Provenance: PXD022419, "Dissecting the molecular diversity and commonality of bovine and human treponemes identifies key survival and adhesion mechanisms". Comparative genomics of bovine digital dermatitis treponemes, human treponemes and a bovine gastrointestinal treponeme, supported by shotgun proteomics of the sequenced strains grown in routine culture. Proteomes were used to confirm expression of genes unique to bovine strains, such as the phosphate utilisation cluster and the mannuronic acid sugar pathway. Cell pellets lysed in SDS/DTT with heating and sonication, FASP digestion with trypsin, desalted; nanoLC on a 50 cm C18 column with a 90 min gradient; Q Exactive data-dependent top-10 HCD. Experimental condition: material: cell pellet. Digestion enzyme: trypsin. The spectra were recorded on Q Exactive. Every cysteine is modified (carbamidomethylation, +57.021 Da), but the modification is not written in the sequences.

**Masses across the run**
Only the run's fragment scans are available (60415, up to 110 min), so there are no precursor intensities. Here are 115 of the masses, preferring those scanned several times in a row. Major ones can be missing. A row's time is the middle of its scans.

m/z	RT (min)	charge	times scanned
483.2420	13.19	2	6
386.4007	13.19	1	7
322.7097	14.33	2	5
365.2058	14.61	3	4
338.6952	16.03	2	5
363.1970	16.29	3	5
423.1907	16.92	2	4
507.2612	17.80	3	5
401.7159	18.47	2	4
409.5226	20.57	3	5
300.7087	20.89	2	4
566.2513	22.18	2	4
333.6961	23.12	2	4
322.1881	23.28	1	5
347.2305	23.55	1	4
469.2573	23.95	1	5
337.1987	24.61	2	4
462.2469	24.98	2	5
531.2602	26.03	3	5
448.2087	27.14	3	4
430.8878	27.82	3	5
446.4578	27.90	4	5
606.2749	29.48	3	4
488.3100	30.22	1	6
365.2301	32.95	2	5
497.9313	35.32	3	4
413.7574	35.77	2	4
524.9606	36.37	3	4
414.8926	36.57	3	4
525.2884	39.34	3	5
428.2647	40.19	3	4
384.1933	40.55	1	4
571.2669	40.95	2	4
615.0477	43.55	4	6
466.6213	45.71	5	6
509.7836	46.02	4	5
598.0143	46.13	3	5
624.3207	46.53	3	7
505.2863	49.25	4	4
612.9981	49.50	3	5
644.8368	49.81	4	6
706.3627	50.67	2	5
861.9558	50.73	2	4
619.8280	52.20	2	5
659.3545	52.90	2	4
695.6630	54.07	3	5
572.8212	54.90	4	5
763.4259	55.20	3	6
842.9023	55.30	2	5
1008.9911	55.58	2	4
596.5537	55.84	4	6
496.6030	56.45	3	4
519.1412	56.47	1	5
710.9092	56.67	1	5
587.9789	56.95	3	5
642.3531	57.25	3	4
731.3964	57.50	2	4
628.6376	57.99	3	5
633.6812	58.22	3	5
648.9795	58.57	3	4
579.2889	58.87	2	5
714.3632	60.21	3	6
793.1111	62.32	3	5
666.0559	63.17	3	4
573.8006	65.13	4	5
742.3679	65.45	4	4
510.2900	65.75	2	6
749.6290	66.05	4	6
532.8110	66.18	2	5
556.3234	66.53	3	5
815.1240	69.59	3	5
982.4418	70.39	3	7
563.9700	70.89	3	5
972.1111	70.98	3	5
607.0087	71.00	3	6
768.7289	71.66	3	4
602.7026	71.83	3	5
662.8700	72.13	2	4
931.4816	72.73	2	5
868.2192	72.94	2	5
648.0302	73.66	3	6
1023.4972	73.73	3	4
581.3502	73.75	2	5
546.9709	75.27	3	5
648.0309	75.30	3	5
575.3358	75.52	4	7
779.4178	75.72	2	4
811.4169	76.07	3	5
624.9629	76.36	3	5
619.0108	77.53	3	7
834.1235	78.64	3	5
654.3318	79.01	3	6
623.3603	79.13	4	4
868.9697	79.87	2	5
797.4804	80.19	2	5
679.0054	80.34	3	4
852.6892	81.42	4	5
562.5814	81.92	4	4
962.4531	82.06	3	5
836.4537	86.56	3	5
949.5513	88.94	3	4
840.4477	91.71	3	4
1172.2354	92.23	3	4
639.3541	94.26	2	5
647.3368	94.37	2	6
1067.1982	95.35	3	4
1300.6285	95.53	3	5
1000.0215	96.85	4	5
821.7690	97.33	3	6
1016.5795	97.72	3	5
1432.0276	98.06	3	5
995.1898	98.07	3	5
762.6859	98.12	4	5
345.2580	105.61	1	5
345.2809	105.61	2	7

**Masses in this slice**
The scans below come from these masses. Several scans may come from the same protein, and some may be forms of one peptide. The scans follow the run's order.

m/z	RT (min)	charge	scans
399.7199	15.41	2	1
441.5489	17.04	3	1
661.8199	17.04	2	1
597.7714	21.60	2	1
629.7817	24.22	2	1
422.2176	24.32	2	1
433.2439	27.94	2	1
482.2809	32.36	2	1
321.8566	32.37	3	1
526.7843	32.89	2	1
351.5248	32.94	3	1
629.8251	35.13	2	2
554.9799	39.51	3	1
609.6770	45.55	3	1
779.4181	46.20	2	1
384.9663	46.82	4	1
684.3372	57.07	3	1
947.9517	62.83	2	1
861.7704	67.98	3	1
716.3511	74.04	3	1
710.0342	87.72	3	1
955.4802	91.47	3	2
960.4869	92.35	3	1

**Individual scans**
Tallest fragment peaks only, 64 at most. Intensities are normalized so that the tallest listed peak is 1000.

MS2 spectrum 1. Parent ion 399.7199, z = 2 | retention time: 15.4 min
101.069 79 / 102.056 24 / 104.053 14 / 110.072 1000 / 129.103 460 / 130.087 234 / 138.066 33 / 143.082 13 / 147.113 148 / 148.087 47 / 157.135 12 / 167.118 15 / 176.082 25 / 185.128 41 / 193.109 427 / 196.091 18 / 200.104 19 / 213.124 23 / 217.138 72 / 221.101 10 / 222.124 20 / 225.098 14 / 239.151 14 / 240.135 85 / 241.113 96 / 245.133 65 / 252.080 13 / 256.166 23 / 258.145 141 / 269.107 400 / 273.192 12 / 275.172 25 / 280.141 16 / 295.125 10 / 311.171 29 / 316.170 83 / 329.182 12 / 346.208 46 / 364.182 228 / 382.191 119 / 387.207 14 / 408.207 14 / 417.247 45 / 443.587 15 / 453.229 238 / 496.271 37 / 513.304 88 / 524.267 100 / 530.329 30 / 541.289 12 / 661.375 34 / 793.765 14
Interpreted peaks: 147.113 (y1), 275.172 (y2), 346.208 (y3), 417.247 (y4), 530.329 (y5), 661.375 (y6), 269.107 (b2), 382.191 (b3), 453.229 (b4), 524.267 (b5), 129.103 (y1-H2O), 130.087 (y1-NH3), 258.145 (y2-NH3), 329.182 (y3-NH3), 513.304 (y5-NH3), 364.182 (b3-H2O), 241.113 (a2), 496.271 (a5), 143.082 (int. AA), 157.135 (int. LA-CO), 185.128 (int. LA), 200.104 (int. AQ), 217.138 (int. ML-CO), 245.133 (int. ML), 256.166 (int. LAA), 316.170 (int. MLA), 387.207 (int. MLAA), 104.053 (imm. M), 110.072 (imm. H)
Call: HMLAAQK
Confidence: 0.99

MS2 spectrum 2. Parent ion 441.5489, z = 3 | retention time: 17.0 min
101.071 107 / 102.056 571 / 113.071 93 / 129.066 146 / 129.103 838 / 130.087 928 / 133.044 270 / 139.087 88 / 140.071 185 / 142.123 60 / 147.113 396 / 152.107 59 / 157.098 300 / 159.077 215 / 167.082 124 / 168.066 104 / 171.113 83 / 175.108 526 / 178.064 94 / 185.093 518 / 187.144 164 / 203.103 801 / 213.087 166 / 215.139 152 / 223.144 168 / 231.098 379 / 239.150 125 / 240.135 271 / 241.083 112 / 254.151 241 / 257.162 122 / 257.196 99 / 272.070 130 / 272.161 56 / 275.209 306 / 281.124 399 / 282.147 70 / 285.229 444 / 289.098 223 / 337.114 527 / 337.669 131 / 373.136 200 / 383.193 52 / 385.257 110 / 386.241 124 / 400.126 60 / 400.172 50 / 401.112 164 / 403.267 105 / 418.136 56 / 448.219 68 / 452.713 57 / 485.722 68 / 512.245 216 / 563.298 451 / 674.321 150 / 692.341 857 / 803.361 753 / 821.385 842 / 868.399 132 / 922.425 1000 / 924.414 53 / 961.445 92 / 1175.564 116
Interpreted peaks: 147.113 (y1), 275.209 (y2), 403.267 (y3), 563.298 (y4), 692.341 (y5), 821.385 (y6), 922.425 (y7), 512.245 (y8++), 129.103 (y1-H2O), 130.087 (y1-NH3), 257.196 (y2-H2O), 385.257 (y3-H2O), 386.241 (y3-NH3), 337.669 (y5-H2O++), 452.713 (y7-H2O++), 383.193 (b4-H2O), 102.056 (a1), 159.077 (a2), 272.161 (a3), 171.113 (int. GL), 175.108 (int. TT-CO), 185.093 (int. TT-H2O), 187.144 (int. LT-CO), 203.103 (int. TT), 213.087 (int. TE-H2O), 215.139 (int. LT), 231.098 (int. TE), 257.162 (int. QK), 289.098 (int. CQ), 101.071 (imm. Q), 133.044 (imm. C(cam))
Call: EGLTTEECQKK
Confidence: 0.99

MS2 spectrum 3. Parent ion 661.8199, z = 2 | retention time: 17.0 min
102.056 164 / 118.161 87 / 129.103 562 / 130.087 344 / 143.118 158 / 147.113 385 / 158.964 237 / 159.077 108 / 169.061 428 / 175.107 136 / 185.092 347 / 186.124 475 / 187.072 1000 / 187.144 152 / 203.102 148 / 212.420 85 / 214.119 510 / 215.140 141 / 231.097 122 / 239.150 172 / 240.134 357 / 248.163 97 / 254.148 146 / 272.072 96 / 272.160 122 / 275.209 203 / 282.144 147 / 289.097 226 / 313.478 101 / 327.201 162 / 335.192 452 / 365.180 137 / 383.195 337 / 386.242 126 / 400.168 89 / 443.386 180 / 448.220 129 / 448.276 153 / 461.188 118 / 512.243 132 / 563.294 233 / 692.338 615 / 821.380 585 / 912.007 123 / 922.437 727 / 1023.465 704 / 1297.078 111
Same neutral mass as scan 2, at another charge and at about the same time. The peaks in common include that scan's y1, y2, y4, y5, y6, y7 and y8++.
Interpreted peaks: 147.113 (y1), 275.209 (y2), 563.294 (y4), 692.338 (y5), 821.380 (y6), 922.437 (y7), 1023.465 (y8), 512.243 (y8++), 187.072 (b2), 129.103 (y1-H2O), 130.087 (y1-NH3), 386.242 (y3-NH3), 169.061 (b2-H2O), 282.144 (b3-H2O), 383.195 (b4-H2O), 102.056 (a1), 159.077 (a2), 272.160 (a3), 175.107 (int. TT-CO), 185.092 (int. TT-H2O), 187.144 (int. LT-CO), 203.102 (int. TT), 215.140 (int. LT), 231.097 (int. TE), 289.097 (int. CQ), 461.188 (int. TTEE)
Call: EGLTTEECQKK
Confidence: 0.99

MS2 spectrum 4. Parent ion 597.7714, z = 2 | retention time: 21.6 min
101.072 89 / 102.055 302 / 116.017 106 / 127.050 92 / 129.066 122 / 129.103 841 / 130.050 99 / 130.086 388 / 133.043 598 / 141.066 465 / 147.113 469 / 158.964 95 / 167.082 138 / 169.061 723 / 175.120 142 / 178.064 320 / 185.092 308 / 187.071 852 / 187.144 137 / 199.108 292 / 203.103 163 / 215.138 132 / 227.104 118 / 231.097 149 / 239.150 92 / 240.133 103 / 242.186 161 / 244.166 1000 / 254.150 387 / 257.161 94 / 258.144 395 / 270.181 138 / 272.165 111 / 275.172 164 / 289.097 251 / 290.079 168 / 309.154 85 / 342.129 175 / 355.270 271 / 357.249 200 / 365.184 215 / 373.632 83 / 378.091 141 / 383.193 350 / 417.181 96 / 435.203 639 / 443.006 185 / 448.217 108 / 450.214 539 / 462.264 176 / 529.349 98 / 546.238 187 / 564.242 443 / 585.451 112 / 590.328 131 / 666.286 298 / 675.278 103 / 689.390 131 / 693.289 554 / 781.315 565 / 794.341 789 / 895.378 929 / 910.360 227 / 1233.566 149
Compared with scan 2, this peptide measures about 128.10 Da lighter. Shared peaks include scan 2's y1. Moved by the same mass: scan 2's y3 to 275.172 (y2 here), y4 to 435.203 (y3 here), y5 to 564.242 (y4 here), y6 to 693.289 (y5 here), y7 to 794.341 (y6 here).
Interpreted peaks: 147.113 (y1), 275.172 (y2), 435.203 (y3), 564.242 (y4), 693.289 (y5), 794.341 (y6), 895.378 (y7), 187.071 (b2), 129.103 (y1-H2O), 130.086 (y1-NH3), 257.161 (y2-H2O), 258.144 (y2-NH3), 546.238 (y4-H2O), 675.278 (y5-H2O), 169.061 (b2-H2O), 383.193 (b4-H2O), 102.055 (a1), 272.165 (a3), 185.092 (int. TT-H2O), 187.144 (int. LT-CO), 203.103 (int. TT), 215.138 (int. LT), 231.097 (int. TE), 289.097 (int. CQ), 290.079 (int. EC), 101.072 (imm. Q), 133.043 (imm. C(cam))
Call: EGLTTEECQK
Confidence: 0.99
Probably mixed in: CGCEVQTVSR (2+), giving 175.120 (y1), 378.091 (b3), 462.264 (y4), 590.328 (y5), 689.390 (y6)

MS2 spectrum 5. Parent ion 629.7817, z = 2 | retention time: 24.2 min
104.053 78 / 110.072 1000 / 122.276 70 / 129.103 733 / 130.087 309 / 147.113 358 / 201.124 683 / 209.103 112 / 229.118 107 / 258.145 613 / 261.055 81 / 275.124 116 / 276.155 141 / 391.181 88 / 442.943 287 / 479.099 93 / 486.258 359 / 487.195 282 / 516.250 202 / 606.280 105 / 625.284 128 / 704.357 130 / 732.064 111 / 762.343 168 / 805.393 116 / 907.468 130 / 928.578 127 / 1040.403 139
Interpreted peaks: 147.113 (y1), 276.155 (y2), 391.181 (y3), 625.284 (y5), 762.343 (y6), 229.118 (b2), 129.103 (y1-H2O), 130.087 (y1-NH3), 258.145 (y2-H2O), 201.124 (a2), 209.103 (int. HA), 275.124 (int. HH), 487.195 (int. HAYD), 104.053 (imm. M), 110.072 (imm. H)
Call: DIMHHAYDEK
Confidence: 0.99

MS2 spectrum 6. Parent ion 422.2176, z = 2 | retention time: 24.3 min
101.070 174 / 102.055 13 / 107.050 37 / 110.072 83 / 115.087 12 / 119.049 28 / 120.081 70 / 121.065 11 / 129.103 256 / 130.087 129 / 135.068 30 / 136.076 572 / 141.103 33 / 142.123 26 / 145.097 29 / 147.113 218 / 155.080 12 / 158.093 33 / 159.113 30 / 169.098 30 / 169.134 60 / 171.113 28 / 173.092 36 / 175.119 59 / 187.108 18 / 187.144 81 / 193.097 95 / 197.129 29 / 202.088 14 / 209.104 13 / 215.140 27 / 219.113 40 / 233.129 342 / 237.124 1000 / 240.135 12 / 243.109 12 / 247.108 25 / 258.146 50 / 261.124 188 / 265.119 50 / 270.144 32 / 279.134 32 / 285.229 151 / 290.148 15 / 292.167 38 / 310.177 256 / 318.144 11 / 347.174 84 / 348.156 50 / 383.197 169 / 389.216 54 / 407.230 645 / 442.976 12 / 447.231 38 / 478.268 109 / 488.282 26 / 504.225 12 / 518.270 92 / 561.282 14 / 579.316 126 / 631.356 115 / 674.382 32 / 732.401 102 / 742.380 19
Interpreted peaks: 147.113 (y1), 310.177 (y2), 407.230 (y3), 478.268 (y4), 579.316 (y5), 742.380 (y6), 265.119 (b2), 129.103 (y1-H2O), 130.087 (y1-NH3), 292.167 (y2-H2O), 247.108 (b2-H2O), 348.156 (b3-H2O), 237.124 (a2), 141.103 (int. AP-CO), 145.097 (int. TA-CO), 155.080 (int. TA-H2O), 169.098 (int. AP), 173.092 (int. TA), 233.129 (int. PY-CO), 261.124 (int. PY), 270.144 (int. TAP), 136.076 (imm. Y)
Call: TYTAPYK
Confidence: 0.99
Probably mixed in: GLSVVNQK (2+), giving 171.113 (b2), 258.146 (b3), 389.216 (y3), 488.282 (y4), 674.382 (y6)

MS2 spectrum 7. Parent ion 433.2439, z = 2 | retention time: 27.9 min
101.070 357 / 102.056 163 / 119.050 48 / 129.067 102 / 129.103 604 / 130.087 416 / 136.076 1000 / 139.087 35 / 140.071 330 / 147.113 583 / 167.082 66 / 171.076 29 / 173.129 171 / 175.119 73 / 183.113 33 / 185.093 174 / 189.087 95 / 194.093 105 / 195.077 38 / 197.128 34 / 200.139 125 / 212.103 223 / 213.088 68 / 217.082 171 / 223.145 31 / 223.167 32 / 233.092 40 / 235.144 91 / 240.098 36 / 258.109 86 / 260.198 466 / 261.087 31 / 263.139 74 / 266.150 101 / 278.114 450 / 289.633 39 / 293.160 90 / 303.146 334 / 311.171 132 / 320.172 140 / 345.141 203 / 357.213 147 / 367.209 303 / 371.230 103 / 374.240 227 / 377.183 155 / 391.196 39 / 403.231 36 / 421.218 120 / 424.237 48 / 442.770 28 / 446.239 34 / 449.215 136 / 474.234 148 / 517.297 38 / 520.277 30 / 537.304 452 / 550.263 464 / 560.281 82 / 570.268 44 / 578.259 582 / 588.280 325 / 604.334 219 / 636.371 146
Interpreted peaks: 147.113 (y1), 260.198 (y2), 374.240 (y3), 537.304 (y4), 636.371 (y5), 129.103 (y1-H2O), 130.087 (y1-NH3), 357.213 (y3-NH3), 520.277 (y4-NH3), 212.103 (b2-H2O), 213.088 (b2-NH3), 311.171 (b3-H2O), 474.234 (b4-H2O), 588.280 (b5-H2O), 101.070 (a1), 424.237 (prec-H2O++), 235.144 (int. VY-CO), 263.139 (int. VY), 278.114 (int. YN), 377.183 (int. VYN), 391.196 (int. YNL), 136.076 (imm. Y)
Call: QTVYNLK
Confidence: 0.98

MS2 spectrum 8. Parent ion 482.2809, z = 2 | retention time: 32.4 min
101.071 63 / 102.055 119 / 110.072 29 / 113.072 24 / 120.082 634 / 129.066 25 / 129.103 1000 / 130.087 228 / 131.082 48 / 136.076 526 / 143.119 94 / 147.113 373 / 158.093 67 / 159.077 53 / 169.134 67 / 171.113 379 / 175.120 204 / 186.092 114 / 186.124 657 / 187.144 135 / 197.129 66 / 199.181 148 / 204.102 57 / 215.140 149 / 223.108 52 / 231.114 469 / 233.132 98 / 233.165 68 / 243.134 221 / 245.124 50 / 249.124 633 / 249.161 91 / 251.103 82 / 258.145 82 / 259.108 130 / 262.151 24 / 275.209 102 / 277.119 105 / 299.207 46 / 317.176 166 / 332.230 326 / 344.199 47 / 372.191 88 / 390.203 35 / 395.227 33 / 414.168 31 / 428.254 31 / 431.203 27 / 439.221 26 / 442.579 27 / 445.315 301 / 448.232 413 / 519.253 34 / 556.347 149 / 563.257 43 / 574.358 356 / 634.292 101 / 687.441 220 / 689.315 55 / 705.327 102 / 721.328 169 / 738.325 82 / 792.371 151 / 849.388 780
Interpreted peaks: 147.113 (y1), 275.209 (y2), 332.230 (y3), 445.315 (y4), 574.358 (y5), 687.441 (y6), 277.119 (b2), 390.203 (b3), 129.103 (y1-H2O), 130.087 (y1-NH3), 556.347 (y5-H2O), 259.108 (b2-H2O), 372.191 (b3-H2O), 102.055 (a1), 249.124 (a2), 299.207 (int. IGK), 428.254 (int. EIGK), 120.082 (imm. F)
Call: EFIEIGKK
Confidence: 0.99
Probably mixed in: IGASADWSR (2+), giving 171.113 (b2), 175.120 (y1), 262.151 (y2), 448.232 (y3), 563.257 (y4), 634.292 (y5), 721.328 (y6), 792.371 (y7), 849.388 (y8)

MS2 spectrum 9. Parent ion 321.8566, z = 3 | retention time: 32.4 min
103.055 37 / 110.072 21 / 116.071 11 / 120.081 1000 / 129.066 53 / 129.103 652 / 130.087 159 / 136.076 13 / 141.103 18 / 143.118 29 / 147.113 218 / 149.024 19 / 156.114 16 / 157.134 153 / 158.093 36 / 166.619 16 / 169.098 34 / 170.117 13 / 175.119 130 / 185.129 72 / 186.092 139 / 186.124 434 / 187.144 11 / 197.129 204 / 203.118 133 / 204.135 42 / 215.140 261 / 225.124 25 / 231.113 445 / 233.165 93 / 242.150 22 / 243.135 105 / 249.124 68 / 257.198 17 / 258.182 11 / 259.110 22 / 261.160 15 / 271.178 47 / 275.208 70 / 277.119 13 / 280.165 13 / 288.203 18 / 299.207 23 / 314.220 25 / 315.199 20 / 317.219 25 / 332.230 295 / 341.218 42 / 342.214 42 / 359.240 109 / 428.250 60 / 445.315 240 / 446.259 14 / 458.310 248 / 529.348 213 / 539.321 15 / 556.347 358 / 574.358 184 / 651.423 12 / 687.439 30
The same neutral mass as scan 8, in a different charge state and at about the same time. Shared peaks include that scan's b2, y1, y2, y3, y4, y5 and y6.
Interpreted peaks: 147.113 (y1), 275.208 (y2), 332.230 (y3), 166.619 (y3++), 445.315 (y4), 574.358 (y5), 687.439 (y6), 277.119 (b2), 129.103 (y1-H2O), 130.087 (y1-NH3), 257.198 (y2-H2O), 258.182 (y2-NH3), 314.220 (y3-H2O), 556.347 (y5-H2O), 259.110 (b2-H2O), 249.124 (a2), 299.207 (int. IGK), 428.250 (int. EIGK), 120.081 (imm. F)
Call: EFIEIGKK
Confidence: 0.99

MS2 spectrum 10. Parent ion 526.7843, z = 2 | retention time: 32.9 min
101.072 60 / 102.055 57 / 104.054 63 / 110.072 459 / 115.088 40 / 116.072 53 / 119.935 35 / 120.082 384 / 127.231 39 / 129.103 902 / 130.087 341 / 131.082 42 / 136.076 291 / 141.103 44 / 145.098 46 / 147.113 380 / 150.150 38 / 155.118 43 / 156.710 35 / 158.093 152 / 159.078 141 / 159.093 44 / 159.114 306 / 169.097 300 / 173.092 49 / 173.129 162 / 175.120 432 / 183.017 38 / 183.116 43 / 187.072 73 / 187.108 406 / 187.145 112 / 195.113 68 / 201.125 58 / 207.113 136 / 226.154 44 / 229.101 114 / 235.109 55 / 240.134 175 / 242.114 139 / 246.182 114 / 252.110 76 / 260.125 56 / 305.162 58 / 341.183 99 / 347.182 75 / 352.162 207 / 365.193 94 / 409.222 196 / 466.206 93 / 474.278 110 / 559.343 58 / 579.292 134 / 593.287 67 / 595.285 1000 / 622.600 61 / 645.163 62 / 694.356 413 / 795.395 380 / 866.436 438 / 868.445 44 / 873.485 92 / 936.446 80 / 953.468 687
Interpreted peaks: 147.113 (y1), 246.182 (y2), 474.278 (y4), 352.162 (b3), 466.206 (b4), 579.292 (b5), 129.103 (y1-H2O), 130.087 (y1-NH3), 187.108 (a2), 365.193 (int. HNI), 104.054 (imm. M), 110.072 (imm. H)
Call: DVHNIPMVK
Confidence: 0.95
Probably mixed in: VSATVGESFR (2+), giving 175.120 (y1), 409.222 (y3), 595.285 (y5), 694.356 (y6), 866.436 (y8), 953.468 (y9)

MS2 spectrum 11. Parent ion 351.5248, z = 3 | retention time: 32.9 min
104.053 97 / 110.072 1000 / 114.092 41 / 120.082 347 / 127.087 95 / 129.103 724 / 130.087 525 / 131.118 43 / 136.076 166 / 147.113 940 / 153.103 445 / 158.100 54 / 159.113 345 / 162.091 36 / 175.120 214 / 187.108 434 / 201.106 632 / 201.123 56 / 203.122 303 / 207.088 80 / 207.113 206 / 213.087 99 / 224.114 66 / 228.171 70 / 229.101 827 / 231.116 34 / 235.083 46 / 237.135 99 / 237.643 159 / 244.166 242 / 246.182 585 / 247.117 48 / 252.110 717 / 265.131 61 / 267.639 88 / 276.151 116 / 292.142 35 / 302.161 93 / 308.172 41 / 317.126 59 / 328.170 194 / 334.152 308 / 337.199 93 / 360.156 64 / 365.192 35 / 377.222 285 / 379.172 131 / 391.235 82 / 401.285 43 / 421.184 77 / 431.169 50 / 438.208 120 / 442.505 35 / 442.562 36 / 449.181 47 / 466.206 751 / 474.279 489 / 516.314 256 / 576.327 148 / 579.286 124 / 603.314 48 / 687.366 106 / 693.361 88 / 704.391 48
The same neutral mass as scan 10, at another charge and at about the same time. Shared peaks include that scan's b4, b5, y1, y2 and y4.
Interpreted peaks: 147.113 (y1), 246.182 (y2), 377.222 (y3), 474.279 (y4), 237.643 (y4++), 466.206 (b4), 579.286 (b5), 129.103 (y1-H2O), 130.087 (y1-NH3), 228.171 (y2-H2O), 334.152 (b3-H2O), 449.181 (b4-NH3), 187.108 (a2), 438.208 (a4), 201.106 (int. PM-CO), 203.122 (int. MV-CO), 224.114 (int. HN-CO), 229.101 (int. PM), 231.116 (int. MV), 237.135 (int. VH), 252.110 (int. HN), 328.170 (int. PMV), 365.192 (int. HNI), 104.053 (imm. M), 110.072 (imm. H)
Call: DVHNIPMVK
Confidence: 0.99

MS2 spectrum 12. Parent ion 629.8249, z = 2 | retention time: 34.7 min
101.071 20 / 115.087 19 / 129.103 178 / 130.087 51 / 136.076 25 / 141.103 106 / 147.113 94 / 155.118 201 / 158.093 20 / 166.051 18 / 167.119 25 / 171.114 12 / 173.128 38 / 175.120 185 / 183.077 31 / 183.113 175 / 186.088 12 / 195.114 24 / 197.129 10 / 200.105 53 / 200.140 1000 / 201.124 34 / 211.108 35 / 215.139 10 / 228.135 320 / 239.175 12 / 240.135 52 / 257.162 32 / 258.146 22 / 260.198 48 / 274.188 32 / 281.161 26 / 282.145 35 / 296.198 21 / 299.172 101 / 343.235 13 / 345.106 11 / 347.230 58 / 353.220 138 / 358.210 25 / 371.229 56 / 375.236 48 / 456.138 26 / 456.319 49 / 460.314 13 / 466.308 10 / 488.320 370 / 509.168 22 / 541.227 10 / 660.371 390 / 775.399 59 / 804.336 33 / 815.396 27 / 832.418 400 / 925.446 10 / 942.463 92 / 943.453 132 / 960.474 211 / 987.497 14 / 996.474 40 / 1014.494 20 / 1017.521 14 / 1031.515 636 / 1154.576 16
Interpreted peaks: 175.120 (y1), 274.188 (y2), 375.236 (y3), 488.320 (y4), 660.371 (y6), 775.399 (y7), 832.418 (y8), 960.474 (y9), 1031.515 (y10), 228.135 (b2), 299.172 (b3), 158.093 (y1-NH3), 257.162 (y2-NH3), 358.210 (y3-NH3), 815.396 (y8-NH3), 942.463 (y9-H2O), 943.453 (y9-NH3), 1014.494 (y10-NH3), 211.108 (b2-NH3), 281.161 (b3-H2O), 282.145 (b3-NH3), 200.140 (a2), 173.128 (int. TV-CO), 183.113 (int. TV-H2O), 186.088 (int. QG), 197.129 (int. LT-H2O), 200.105 (int. AQ), 201.124 (int. TV), 215.139 (int. LT), 345.106 (int. GDGD), 101.071 (imm. Q)
Call: NIAQGDGDLTVR
Confidence: 0.99

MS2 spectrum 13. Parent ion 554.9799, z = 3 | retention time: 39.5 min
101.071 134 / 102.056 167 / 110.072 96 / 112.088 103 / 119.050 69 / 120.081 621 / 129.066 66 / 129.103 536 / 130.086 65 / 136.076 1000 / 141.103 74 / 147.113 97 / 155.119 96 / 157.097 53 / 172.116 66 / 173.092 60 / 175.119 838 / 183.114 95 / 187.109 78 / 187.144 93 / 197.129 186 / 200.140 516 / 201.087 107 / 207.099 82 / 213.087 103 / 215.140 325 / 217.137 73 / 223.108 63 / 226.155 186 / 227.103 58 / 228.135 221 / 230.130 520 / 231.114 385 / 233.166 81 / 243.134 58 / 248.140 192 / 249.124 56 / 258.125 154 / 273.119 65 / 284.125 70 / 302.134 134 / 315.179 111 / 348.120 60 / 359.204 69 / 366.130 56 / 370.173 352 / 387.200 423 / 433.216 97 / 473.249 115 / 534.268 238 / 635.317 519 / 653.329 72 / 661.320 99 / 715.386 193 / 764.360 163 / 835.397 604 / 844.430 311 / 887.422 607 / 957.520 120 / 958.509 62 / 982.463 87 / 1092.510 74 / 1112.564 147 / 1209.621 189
Interpreted peaks: 175.119 (y1), 433.216 (y4), 661.320 (y6), 887.422 (y8), 1112.564 (y10), 1209.621 (y11), 228.135 (b2), 273.119 (y5-NH3++), 200.140 (a2), 102.056 (imm. E), 112.088 (imm. R-NH3)
Call: NILLPPKPEVEGSNR
Confidence: 0.99
Probably mixed in: QFAETFPDR (2+), giving 387.200 (y3), 534.268 (y4), 635.317 (y5), 764.360 (y6), 835.397 (y7), 982.463 (y8)

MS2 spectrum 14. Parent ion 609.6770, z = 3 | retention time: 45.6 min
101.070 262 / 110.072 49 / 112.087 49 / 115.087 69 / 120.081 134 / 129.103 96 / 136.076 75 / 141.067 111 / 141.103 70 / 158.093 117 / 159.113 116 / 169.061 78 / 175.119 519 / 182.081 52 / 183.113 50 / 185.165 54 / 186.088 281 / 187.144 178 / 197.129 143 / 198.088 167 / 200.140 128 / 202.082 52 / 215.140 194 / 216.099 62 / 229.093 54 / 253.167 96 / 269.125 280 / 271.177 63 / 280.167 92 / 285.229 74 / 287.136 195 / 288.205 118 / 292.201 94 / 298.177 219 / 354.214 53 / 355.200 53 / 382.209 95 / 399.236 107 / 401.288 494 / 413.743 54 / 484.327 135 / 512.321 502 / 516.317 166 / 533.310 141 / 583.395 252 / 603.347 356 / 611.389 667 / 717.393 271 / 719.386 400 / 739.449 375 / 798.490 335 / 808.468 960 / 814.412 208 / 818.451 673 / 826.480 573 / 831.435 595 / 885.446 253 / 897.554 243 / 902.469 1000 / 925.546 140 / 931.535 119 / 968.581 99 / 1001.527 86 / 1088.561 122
Interpreted peaks: 175.119 (y1), 288.205 (y2), 401.288 (y3), 516.317 (y4), 603.347 (y5), 717.393 (y6), 831.435 (y7), 902.469 (y8), 1088.561 (y10), 399.236 (b3), 512.321 (b4), 611.389 (b5), 739.449 (b6), 826.480 (b7), 413.743 (b7++), 925.546 (b8), 158.093 (y1-NH3), 271.177 (y2-NH3), 814.412 (y7-NH3), 885.446 (y8-NH3), 253.167 (b2-NH3), 382.209 (b3-NH3), 808.468 (b7-H2O), 484.327 (a4), 583.395 (a5), 798.490 (a7), 897.554 (a8), 198.088 (int. QS-H2O), 202.082 (int. NS), 216.099 (int. QS), 229.093 (int. NN), 101.070 (imm. Q), 112.087 (imm. R-NH3)
Call: IRELVQSVANNSDIIR
Confidence: 0.99
Probably mixed in: ANTIVWTTGVR (2+), giving 186.088 (b2), 287.136 (b3), 719.386 (y6), 818.451 (y7), 931.535 (y8)

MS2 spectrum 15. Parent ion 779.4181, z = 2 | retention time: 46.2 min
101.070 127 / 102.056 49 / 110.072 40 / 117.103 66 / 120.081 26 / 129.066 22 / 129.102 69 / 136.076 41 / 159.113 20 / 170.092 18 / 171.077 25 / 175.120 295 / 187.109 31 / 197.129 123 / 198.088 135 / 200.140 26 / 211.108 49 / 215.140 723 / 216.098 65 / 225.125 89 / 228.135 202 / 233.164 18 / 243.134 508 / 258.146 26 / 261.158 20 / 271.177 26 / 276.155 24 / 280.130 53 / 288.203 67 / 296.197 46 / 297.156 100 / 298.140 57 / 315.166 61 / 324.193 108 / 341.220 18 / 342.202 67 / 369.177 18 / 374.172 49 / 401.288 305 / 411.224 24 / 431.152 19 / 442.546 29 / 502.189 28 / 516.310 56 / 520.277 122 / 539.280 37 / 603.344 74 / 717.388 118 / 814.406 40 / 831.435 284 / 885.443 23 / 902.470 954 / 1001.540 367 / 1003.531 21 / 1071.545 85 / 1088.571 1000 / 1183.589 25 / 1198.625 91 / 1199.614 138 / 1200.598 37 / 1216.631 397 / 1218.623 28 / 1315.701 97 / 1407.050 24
Against scan 14, this peptide measures about 269.19 Da lighter. Shared peaks include scan 14's y2, y3, y4, y5, y6, y7, y8 and y10. Shifted by that mass: scan 14's b4 to 243.134 (b2 here), b5 to 342.202 (b3 here).
Interpreted peaks: 175.120 (y1), 288.203 (y2), 401.288 (y3), 516.310 (y4), 603.344 (y5), 717.388 (y6), 831.435 (y7), 902.470 (y8), 1001.540 (y9), 1088.571 (y10), 1216.631 (y11), 1315.701 (y12), 243.134 (b2), 342.202 (b3), 271.177 (y2-NH3), 814.406 (y7-NH3), 885.443 (y8-NH3), 1071.545 (y10-NH3), 1198.625 (y11-H2O), 1199.614 (y11-NH3), 225.125 (b2-H2O), 324.193 (b3-H2O), 539.280 (b5-H2O), 102.056 (a1), 215.140 (a2), 159.113 (int. SV-CO), 187.109 (int. SV), 198.088 (int. QS-H2O), 200.140 (int. VQ-CO), 216.098 (int. QS), 228.135 (int. VQ), 258.146 (int. SVA), 297.156 (int. VQS-H2O), 315.166 (int. VQS), 341.220 (int. LVQ), 431.152 (int. NNSD), 101.070 (imm. Q)
Call: ELVQSVANNSDIIR
Confidence: 0.99

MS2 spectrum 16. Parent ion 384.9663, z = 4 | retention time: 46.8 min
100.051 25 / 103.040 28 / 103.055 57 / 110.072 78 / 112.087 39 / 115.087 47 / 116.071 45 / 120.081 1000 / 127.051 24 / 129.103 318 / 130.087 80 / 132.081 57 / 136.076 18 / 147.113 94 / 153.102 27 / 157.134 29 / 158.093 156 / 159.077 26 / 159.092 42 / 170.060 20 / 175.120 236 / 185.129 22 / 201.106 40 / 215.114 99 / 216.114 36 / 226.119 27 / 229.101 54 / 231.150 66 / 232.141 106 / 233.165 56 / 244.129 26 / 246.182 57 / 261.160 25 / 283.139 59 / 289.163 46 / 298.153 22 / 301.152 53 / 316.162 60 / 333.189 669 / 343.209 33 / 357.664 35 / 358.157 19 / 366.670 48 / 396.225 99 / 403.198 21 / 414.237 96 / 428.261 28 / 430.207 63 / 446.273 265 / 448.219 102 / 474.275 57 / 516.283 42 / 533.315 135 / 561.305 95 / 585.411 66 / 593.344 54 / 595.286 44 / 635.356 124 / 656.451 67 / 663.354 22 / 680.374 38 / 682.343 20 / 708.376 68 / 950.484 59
Compared with scan 10, this peptide measures about 484.28 Da heavier. Shared peaks include that scan's y1, y2 and y4. Shifted by that mass: that scan's b4 to 950.484 (b8 here).
Interpreted peaks: 147.113 (y1), 246.182 (y2), 474.275 (y4), 950.484 (b8), 129.103 (y1-H2O), 130.087 (y1-NH3), 153.102 (b2-H2O), 682.343 (b6-NH3), 110.072 (imm. H), 159.092 (imm. W)
Call: LGWKDVHNIPMVK
Confidence: 0.90
Probably mixed in: GDKIFFITGR (3+), giving 175.120 (y1), 232.141 (y2), 301.152 (b3), 333.189 (y3), 414.237 (b4), 446.273 (y4), 561.305 (b5), 593.344 (y5), 708.376 (b6)

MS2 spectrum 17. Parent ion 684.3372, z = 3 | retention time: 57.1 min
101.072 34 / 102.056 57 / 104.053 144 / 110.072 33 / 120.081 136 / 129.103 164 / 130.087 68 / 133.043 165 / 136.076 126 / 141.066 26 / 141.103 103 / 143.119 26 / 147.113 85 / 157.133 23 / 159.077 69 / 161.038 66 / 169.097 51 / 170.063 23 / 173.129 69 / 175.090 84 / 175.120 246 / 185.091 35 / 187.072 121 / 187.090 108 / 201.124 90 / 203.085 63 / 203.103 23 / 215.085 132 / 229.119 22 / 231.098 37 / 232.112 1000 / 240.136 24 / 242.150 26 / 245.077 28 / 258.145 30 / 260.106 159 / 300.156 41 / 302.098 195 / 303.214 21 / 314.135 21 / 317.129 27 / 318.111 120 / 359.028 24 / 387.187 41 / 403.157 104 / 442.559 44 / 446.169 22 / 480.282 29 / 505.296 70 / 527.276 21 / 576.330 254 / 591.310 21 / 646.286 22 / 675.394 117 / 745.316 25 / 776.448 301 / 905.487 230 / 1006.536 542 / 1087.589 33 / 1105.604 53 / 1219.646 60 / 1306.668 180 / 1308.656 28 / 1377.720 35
Interpreted peaks: 175.120 (y1), 303.214 (y2), 505.296 (y4), 576.330 (y5), 675.394 (y6), 776.448 (y7), 905.487 (y8), 1006.536 (y9), 1105.604 (y10), 1219.646 (y11), 1306.668 (y12), 1377.720 (y13), 260.106 (b2), 317.129 (b3), 446.169 (b4), 745.316 (b7), 1087.589 (y10-H2O), 133.043 (a1), 232.112 (a2), 141.066 (int. AS-H2O), 159.077 (int. AS), 173.129 (int. VT-CO), 175.090 (int. AM-CO), 187.072 (int. GE), 201.124 (int. VT), 203.085 (int. AM), 203.103 (int. TE-CO), 229.119 (int. DL), 231.098 (int. TE), 242.150 (int. VAA), 245.077 (int. ED), 300.156 (int. DLA), 302.098 (int. GED), 387.187 (int. DLAS), 102.056 (imm. E), 104.053 (imm. M)
Call: CVGEDLASNVTETVAAMKR
Confidence: 0.99

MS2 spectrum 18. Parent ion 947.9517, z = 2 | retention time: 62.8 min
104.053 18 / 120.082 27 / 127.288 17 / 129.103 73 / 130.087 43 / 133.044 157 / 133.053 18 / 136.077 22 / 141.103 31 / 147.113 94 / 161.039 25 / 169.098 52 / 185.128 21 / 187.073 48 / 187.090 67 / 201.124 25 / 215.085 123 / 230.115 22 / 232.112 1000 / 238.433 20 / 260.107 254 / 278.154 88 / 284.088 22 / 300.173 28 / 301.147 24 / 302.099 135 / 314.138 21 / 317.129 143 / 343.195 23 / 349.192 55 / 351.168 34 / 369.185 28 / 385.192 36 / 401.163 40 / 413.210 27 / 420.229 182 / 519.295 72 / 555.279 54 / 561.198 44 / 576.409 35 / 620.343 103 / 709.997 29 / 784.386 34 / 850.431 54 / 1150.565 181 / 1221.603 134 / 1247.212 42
Compared with scan 17, this peptide measures about 156.10 Da lighter. Shared peaks include scan 17's b2 and b3. Moved by the same mass: scan 17's y2 to 147.113 (y1 here), y4 to 349.192 (y3 here), y5 to 420.229 (y4 here), y6 to 519.295 (y5 here), y7 to 620.343 (y6 here).
Interpreted peaks: 147.113 (y1), 278.154 (y2), 349.192 (y3), 420.229 (y4), 519.295 (y5), 620.343 (y6), 850.431 (y8), 1150.565 (y11), 1221.603 (y12), 260.107 (b2), 317.129 (b3), 561.198 (b5), 129.103 (y1-H2O), 130.087 (y1-NH3), 133.044 (a1), 232.112 (a2), 185.128 (int. LA), 187.073 (int. GE), 201.124 (int. VT), 284.088 (int. GED-H2O), 302.099 (int. GED), 104.053 (imm. M)
Call: CVGEDLASNVTETVAAMK
Confidence: 0.99

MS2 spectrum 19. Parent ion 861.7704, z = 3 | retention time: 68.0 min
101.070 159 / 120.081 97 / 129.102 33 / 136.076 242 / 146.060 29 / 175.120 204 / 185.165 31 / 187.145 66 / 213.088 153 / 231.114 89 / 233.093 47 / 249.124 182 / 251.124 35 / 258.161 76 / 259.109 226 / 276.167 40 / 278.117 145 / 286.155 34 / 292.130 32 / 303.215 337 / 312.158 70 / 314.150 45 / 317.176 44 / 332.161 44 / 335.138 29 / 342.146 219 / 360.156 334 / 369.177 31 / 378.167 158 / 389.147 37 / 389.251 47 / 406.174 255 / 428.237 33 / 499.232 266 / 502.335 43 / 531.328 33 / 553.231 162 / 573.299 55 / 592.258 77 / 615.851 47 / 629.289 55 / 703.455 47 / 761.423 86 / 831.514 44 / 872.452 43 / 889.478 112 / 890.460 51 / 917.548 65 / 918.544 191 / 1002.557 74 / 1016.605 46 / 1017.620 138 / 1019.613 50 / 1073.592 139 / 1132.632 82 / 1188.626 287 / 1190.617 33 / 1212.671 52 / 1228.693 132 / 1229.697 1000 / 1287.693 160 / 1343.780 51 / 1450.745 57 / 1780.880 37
Interpreted peaks: 175.120 (y1), 303.215 (y2), 531.328 (y4), 761.423 (y6), 889.478 (y7), 1002.557 (y8), 1073.592 (y9), 1188.626 (y10), 1287.693 (y11), 1450.745 (y12), 890.460 (y16++), 278.117 (b2), 406.174 (b3), 592.258 (b4), 872.452 (y7-NH3), 389.147 (b3-NH3), 335.138 (int. GNY), 378.167 (int. YVD), 101.070 (imm. Q), 136.076 (imm. Y)
Call: NYQWVIGTGNYVDAIQTEIDKR
Confidence: 0.99

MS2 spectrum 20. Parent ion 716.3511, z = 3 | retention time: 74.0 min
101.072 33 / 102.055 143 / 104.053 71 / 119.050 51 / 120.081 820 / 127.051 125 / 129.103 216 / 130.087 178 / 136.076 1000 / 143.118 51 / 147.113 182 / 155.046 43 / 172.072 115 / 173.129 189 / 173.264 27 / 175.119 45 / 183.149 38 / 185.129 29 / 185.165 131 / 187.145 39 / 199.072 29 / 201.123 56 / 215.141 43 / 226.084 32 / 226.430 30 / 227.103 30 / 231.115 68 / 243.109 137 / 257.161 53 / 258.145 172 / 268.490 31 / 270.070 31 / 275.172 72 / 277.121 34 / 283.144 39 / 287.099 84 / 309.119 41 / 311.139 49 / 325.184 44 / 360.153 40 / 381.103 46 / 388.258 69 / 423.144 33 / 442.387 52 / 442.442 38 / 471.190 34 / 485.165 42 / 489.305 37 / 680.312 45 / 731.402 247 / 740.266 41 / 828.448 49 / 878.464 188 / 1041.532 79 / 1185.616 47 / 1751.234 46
Interpreted peaks: 147.113 (y1), 275.172 (y2), 388.258 (y3), 489.305 (y4), 731.402 (y6), 878.464 (y7), 1041.532 (y8), 172.072 (b2), 287.099 (b3), 129.103 (y1-H2O), 130.087 (y1-NH3), 257.161 (y2-H2O), 258.145 (y2-NH3), 155.046 (b2-NH3), 270.070 (b3-NH3), 173.129 (int. LS-CO), 187.145 (int. TI-CO), 201.123 (int. LS), 215.141 (int. TI), 243.109 (int. NQ), 277.121 (int. EF), 283.144 (int. YF-CO), 311.139 (int. YF), 101.072 (imm. Q), 102.055 (imm. E), 120.081 (imm. F), 136.076 (imm. Y)
Call: GNDEFTELSIYFNQTIQK
Confidence: 0.99

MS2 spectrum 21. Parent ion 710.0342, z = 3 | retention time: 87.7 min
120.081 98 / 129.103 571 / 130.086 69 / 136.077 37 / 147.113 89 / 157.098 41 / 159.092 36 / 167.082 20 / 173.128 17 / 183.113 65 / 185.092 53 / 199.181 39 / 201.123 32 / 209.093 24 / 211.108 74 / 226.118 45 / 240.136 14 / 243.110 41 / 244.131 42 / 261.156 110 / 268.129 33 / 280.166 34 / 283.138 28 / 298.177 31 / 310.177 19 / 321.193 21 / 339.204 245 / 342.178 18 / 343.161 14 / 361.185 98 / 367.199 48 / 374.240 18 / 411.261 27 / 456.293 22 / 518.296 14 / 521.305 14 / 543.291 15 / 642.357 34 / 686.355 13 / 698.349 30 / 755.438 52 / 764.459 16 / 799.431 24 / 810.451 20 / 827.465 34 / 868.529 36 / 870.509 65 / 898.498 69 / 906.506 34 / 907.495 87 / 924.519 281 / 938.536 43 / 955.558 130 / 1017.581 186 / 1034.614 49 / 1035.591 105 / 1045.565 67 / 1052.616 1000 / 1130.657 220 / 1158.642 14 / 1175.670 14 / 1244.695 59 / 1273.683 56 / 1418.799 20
Interpreted peaks: 147.113 (y1), 310.177 (y2), 243.110 (b2), 342.178 (b3), 698.349 (b6), 129.103 (y1-H2O), 130.086 (y1-NH3), 136.077 (imm. Y)
Call: NQVENIISLIDSYDTLYK
Confidence: 0.85
Competing matches: none of these (confidence 0.15)

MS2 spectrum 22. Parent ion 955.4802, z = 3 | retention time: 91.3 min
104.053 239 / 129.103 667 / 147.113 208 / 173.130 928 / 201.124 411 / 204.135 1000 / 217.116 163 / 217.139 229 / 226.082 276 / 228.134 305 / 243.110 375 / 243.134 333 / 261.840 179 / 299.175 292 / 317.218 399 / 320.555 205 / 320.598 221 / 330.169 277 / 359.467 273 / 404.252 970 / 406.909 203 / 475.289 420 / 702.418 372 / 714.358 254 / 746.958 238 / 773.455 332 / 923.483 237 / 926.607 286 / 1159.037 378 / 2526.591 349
Interpreted peaks: 147.113 (y1), 204.135 (y2), 317.218 (y3), 404.252 (y4), 475.289 (y5), 702.418 (y7), 773.455 (y8), 201.124 (b2), 330.169 (b3), 129.103 (y1-H2O), 173.130 (a2), 228.134 (int. NI), 243.134 (int. IE), 299.175 (int. ANI), 104.053 (imm. M)
Call: SIEN(deam)QAASVIQSSSSIEEMVANIASIGK
Confidence: 0.60
Competing matches: SIENQAASVIQ(deam)SSSSIEEMVANIASIGK (confidence 0.15); SIENQ(deam)AASVIQSSSSIEEMVANIASIGK (confidence 0.10)

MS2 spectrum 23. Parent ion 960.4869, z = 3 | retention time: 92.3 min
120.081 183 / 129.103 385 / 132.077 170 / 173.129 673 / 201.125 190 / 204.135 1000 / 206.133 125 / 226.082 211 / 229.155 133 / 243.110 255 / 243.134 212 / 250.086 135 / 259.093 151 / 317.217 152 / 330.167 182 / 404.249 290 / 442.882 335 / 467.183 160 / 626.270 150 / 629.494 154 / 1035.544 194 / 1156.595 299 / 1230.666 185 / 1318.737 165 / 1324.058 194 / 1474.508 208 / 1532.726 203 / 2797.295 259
Interpreted peaks: 204.135 (y2), 317.217 (y3), 404.249 (y4), 201.125 (b2), 330.167 (b3), 129.103 (y1-H2O), 626.270 (b6-NH3), 173.129 (a2)
Call: SIENQAASVIQSSSSIEEM(ox)VANIASIGK
Confidence: 0.60
Competing matches: none of these (confidence 0.40)

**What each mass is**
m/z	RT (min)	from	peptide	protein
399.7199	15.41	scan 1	HMLAAQK	HAMP domain protein (A0A0B7GU88)
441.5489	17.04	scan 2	EGLTTEECQKK	HAMP domain protein (A0A0B7GU88)
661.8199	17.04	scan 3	EGLTTEECQKK	HAMP domain protein (A0A0B7GU88)
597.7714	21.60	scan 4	EGLTTEECQK	HAMP domain protein (A0A0B7GU88)
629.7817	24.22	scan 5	DIMHHAYDEK	HAMP domain protein (A0A0B7GU88)
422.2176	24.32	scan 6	TYTAPYK	HAMP domain protein (A0A0B7GU88)
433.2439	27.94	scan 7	QTVYNLK	HAMP domain protein (A0A0B7GU88)
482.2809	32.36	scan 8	EFIEIGKK	HAMP domain protein (A0A0B7GU88)
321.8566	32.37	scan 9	EFIEIGKK	HAMP domain protein (A0A0B7GU88)
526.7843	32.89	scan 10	DVHNIPMVK	a variant or close relative of HAMP domain protein (A0A0B7GU88)
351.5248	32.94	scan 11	DVHNIPMVK	a variant or close relative of HAMP domain protein (A0A0B7GU88)
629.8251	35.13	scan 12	NIAQGDGDLTVR	HAMP domain protein (A0A0B7GU88)
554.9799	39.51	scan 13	NILLPPKPEVEGSNR	HAMP domain protein (A0A0B7GU88)
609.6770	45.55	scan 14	IRELVQSVANNSDIIR	HAMP domain protein (A0A0B7GU88)
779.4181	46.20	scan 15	ELVQSVANNSDIIR	HAMP domain protein (A0A0B7GU88)
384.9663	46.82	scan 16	LGWKDVHNIPMVK	a variant or close relative of HAMP domain protein (A0A0B7GU88)
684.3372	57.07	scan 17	CVGEDLASNVTETVAAMKR	HAMP domain protein (A0A0B7GU88)
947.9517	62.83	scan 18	CVGEDLASNVTETVAAMK	HAMP domain protein (A0A0B7GU88)
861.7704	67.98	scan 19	NYQWVIGTGNYVDAIQTEIDKR	HAMP domain protein (A0A0B7GU88)
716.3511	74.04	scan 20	GNDEFTELSIYFNQTIQK	HAMP domain protein (A0A0B7GU88)
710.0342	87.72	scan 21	NQVENIISLIDSYDTLYK	HAMP domain protein (A0A0B7GU88)
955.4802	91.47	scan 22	SIEN(deam)QAASVIQSSSSIEEMVANIASIGK (uncertain)	HAMP domain protein (A0A0B7GU88)
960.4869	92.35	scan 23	SIENQAASVIQSSSSIEEM(ox)VANIASIGK (uncertain)	HAMP domain protein (A0A0B7GU88), if the peptide is right

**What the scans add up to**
- Scans 1, 2, 3, 4, 5, 6, 7, 8, 9, 10, 11, 12, 13, 14, 15, 16, 17, 18, 19, 20, 21 and 22: 19 peptides of HAMP domain protein (TPHV1_140040, A0A0B7GU88, Treponema phagedenis) or of its close relatives. Scan 23 may belong here too.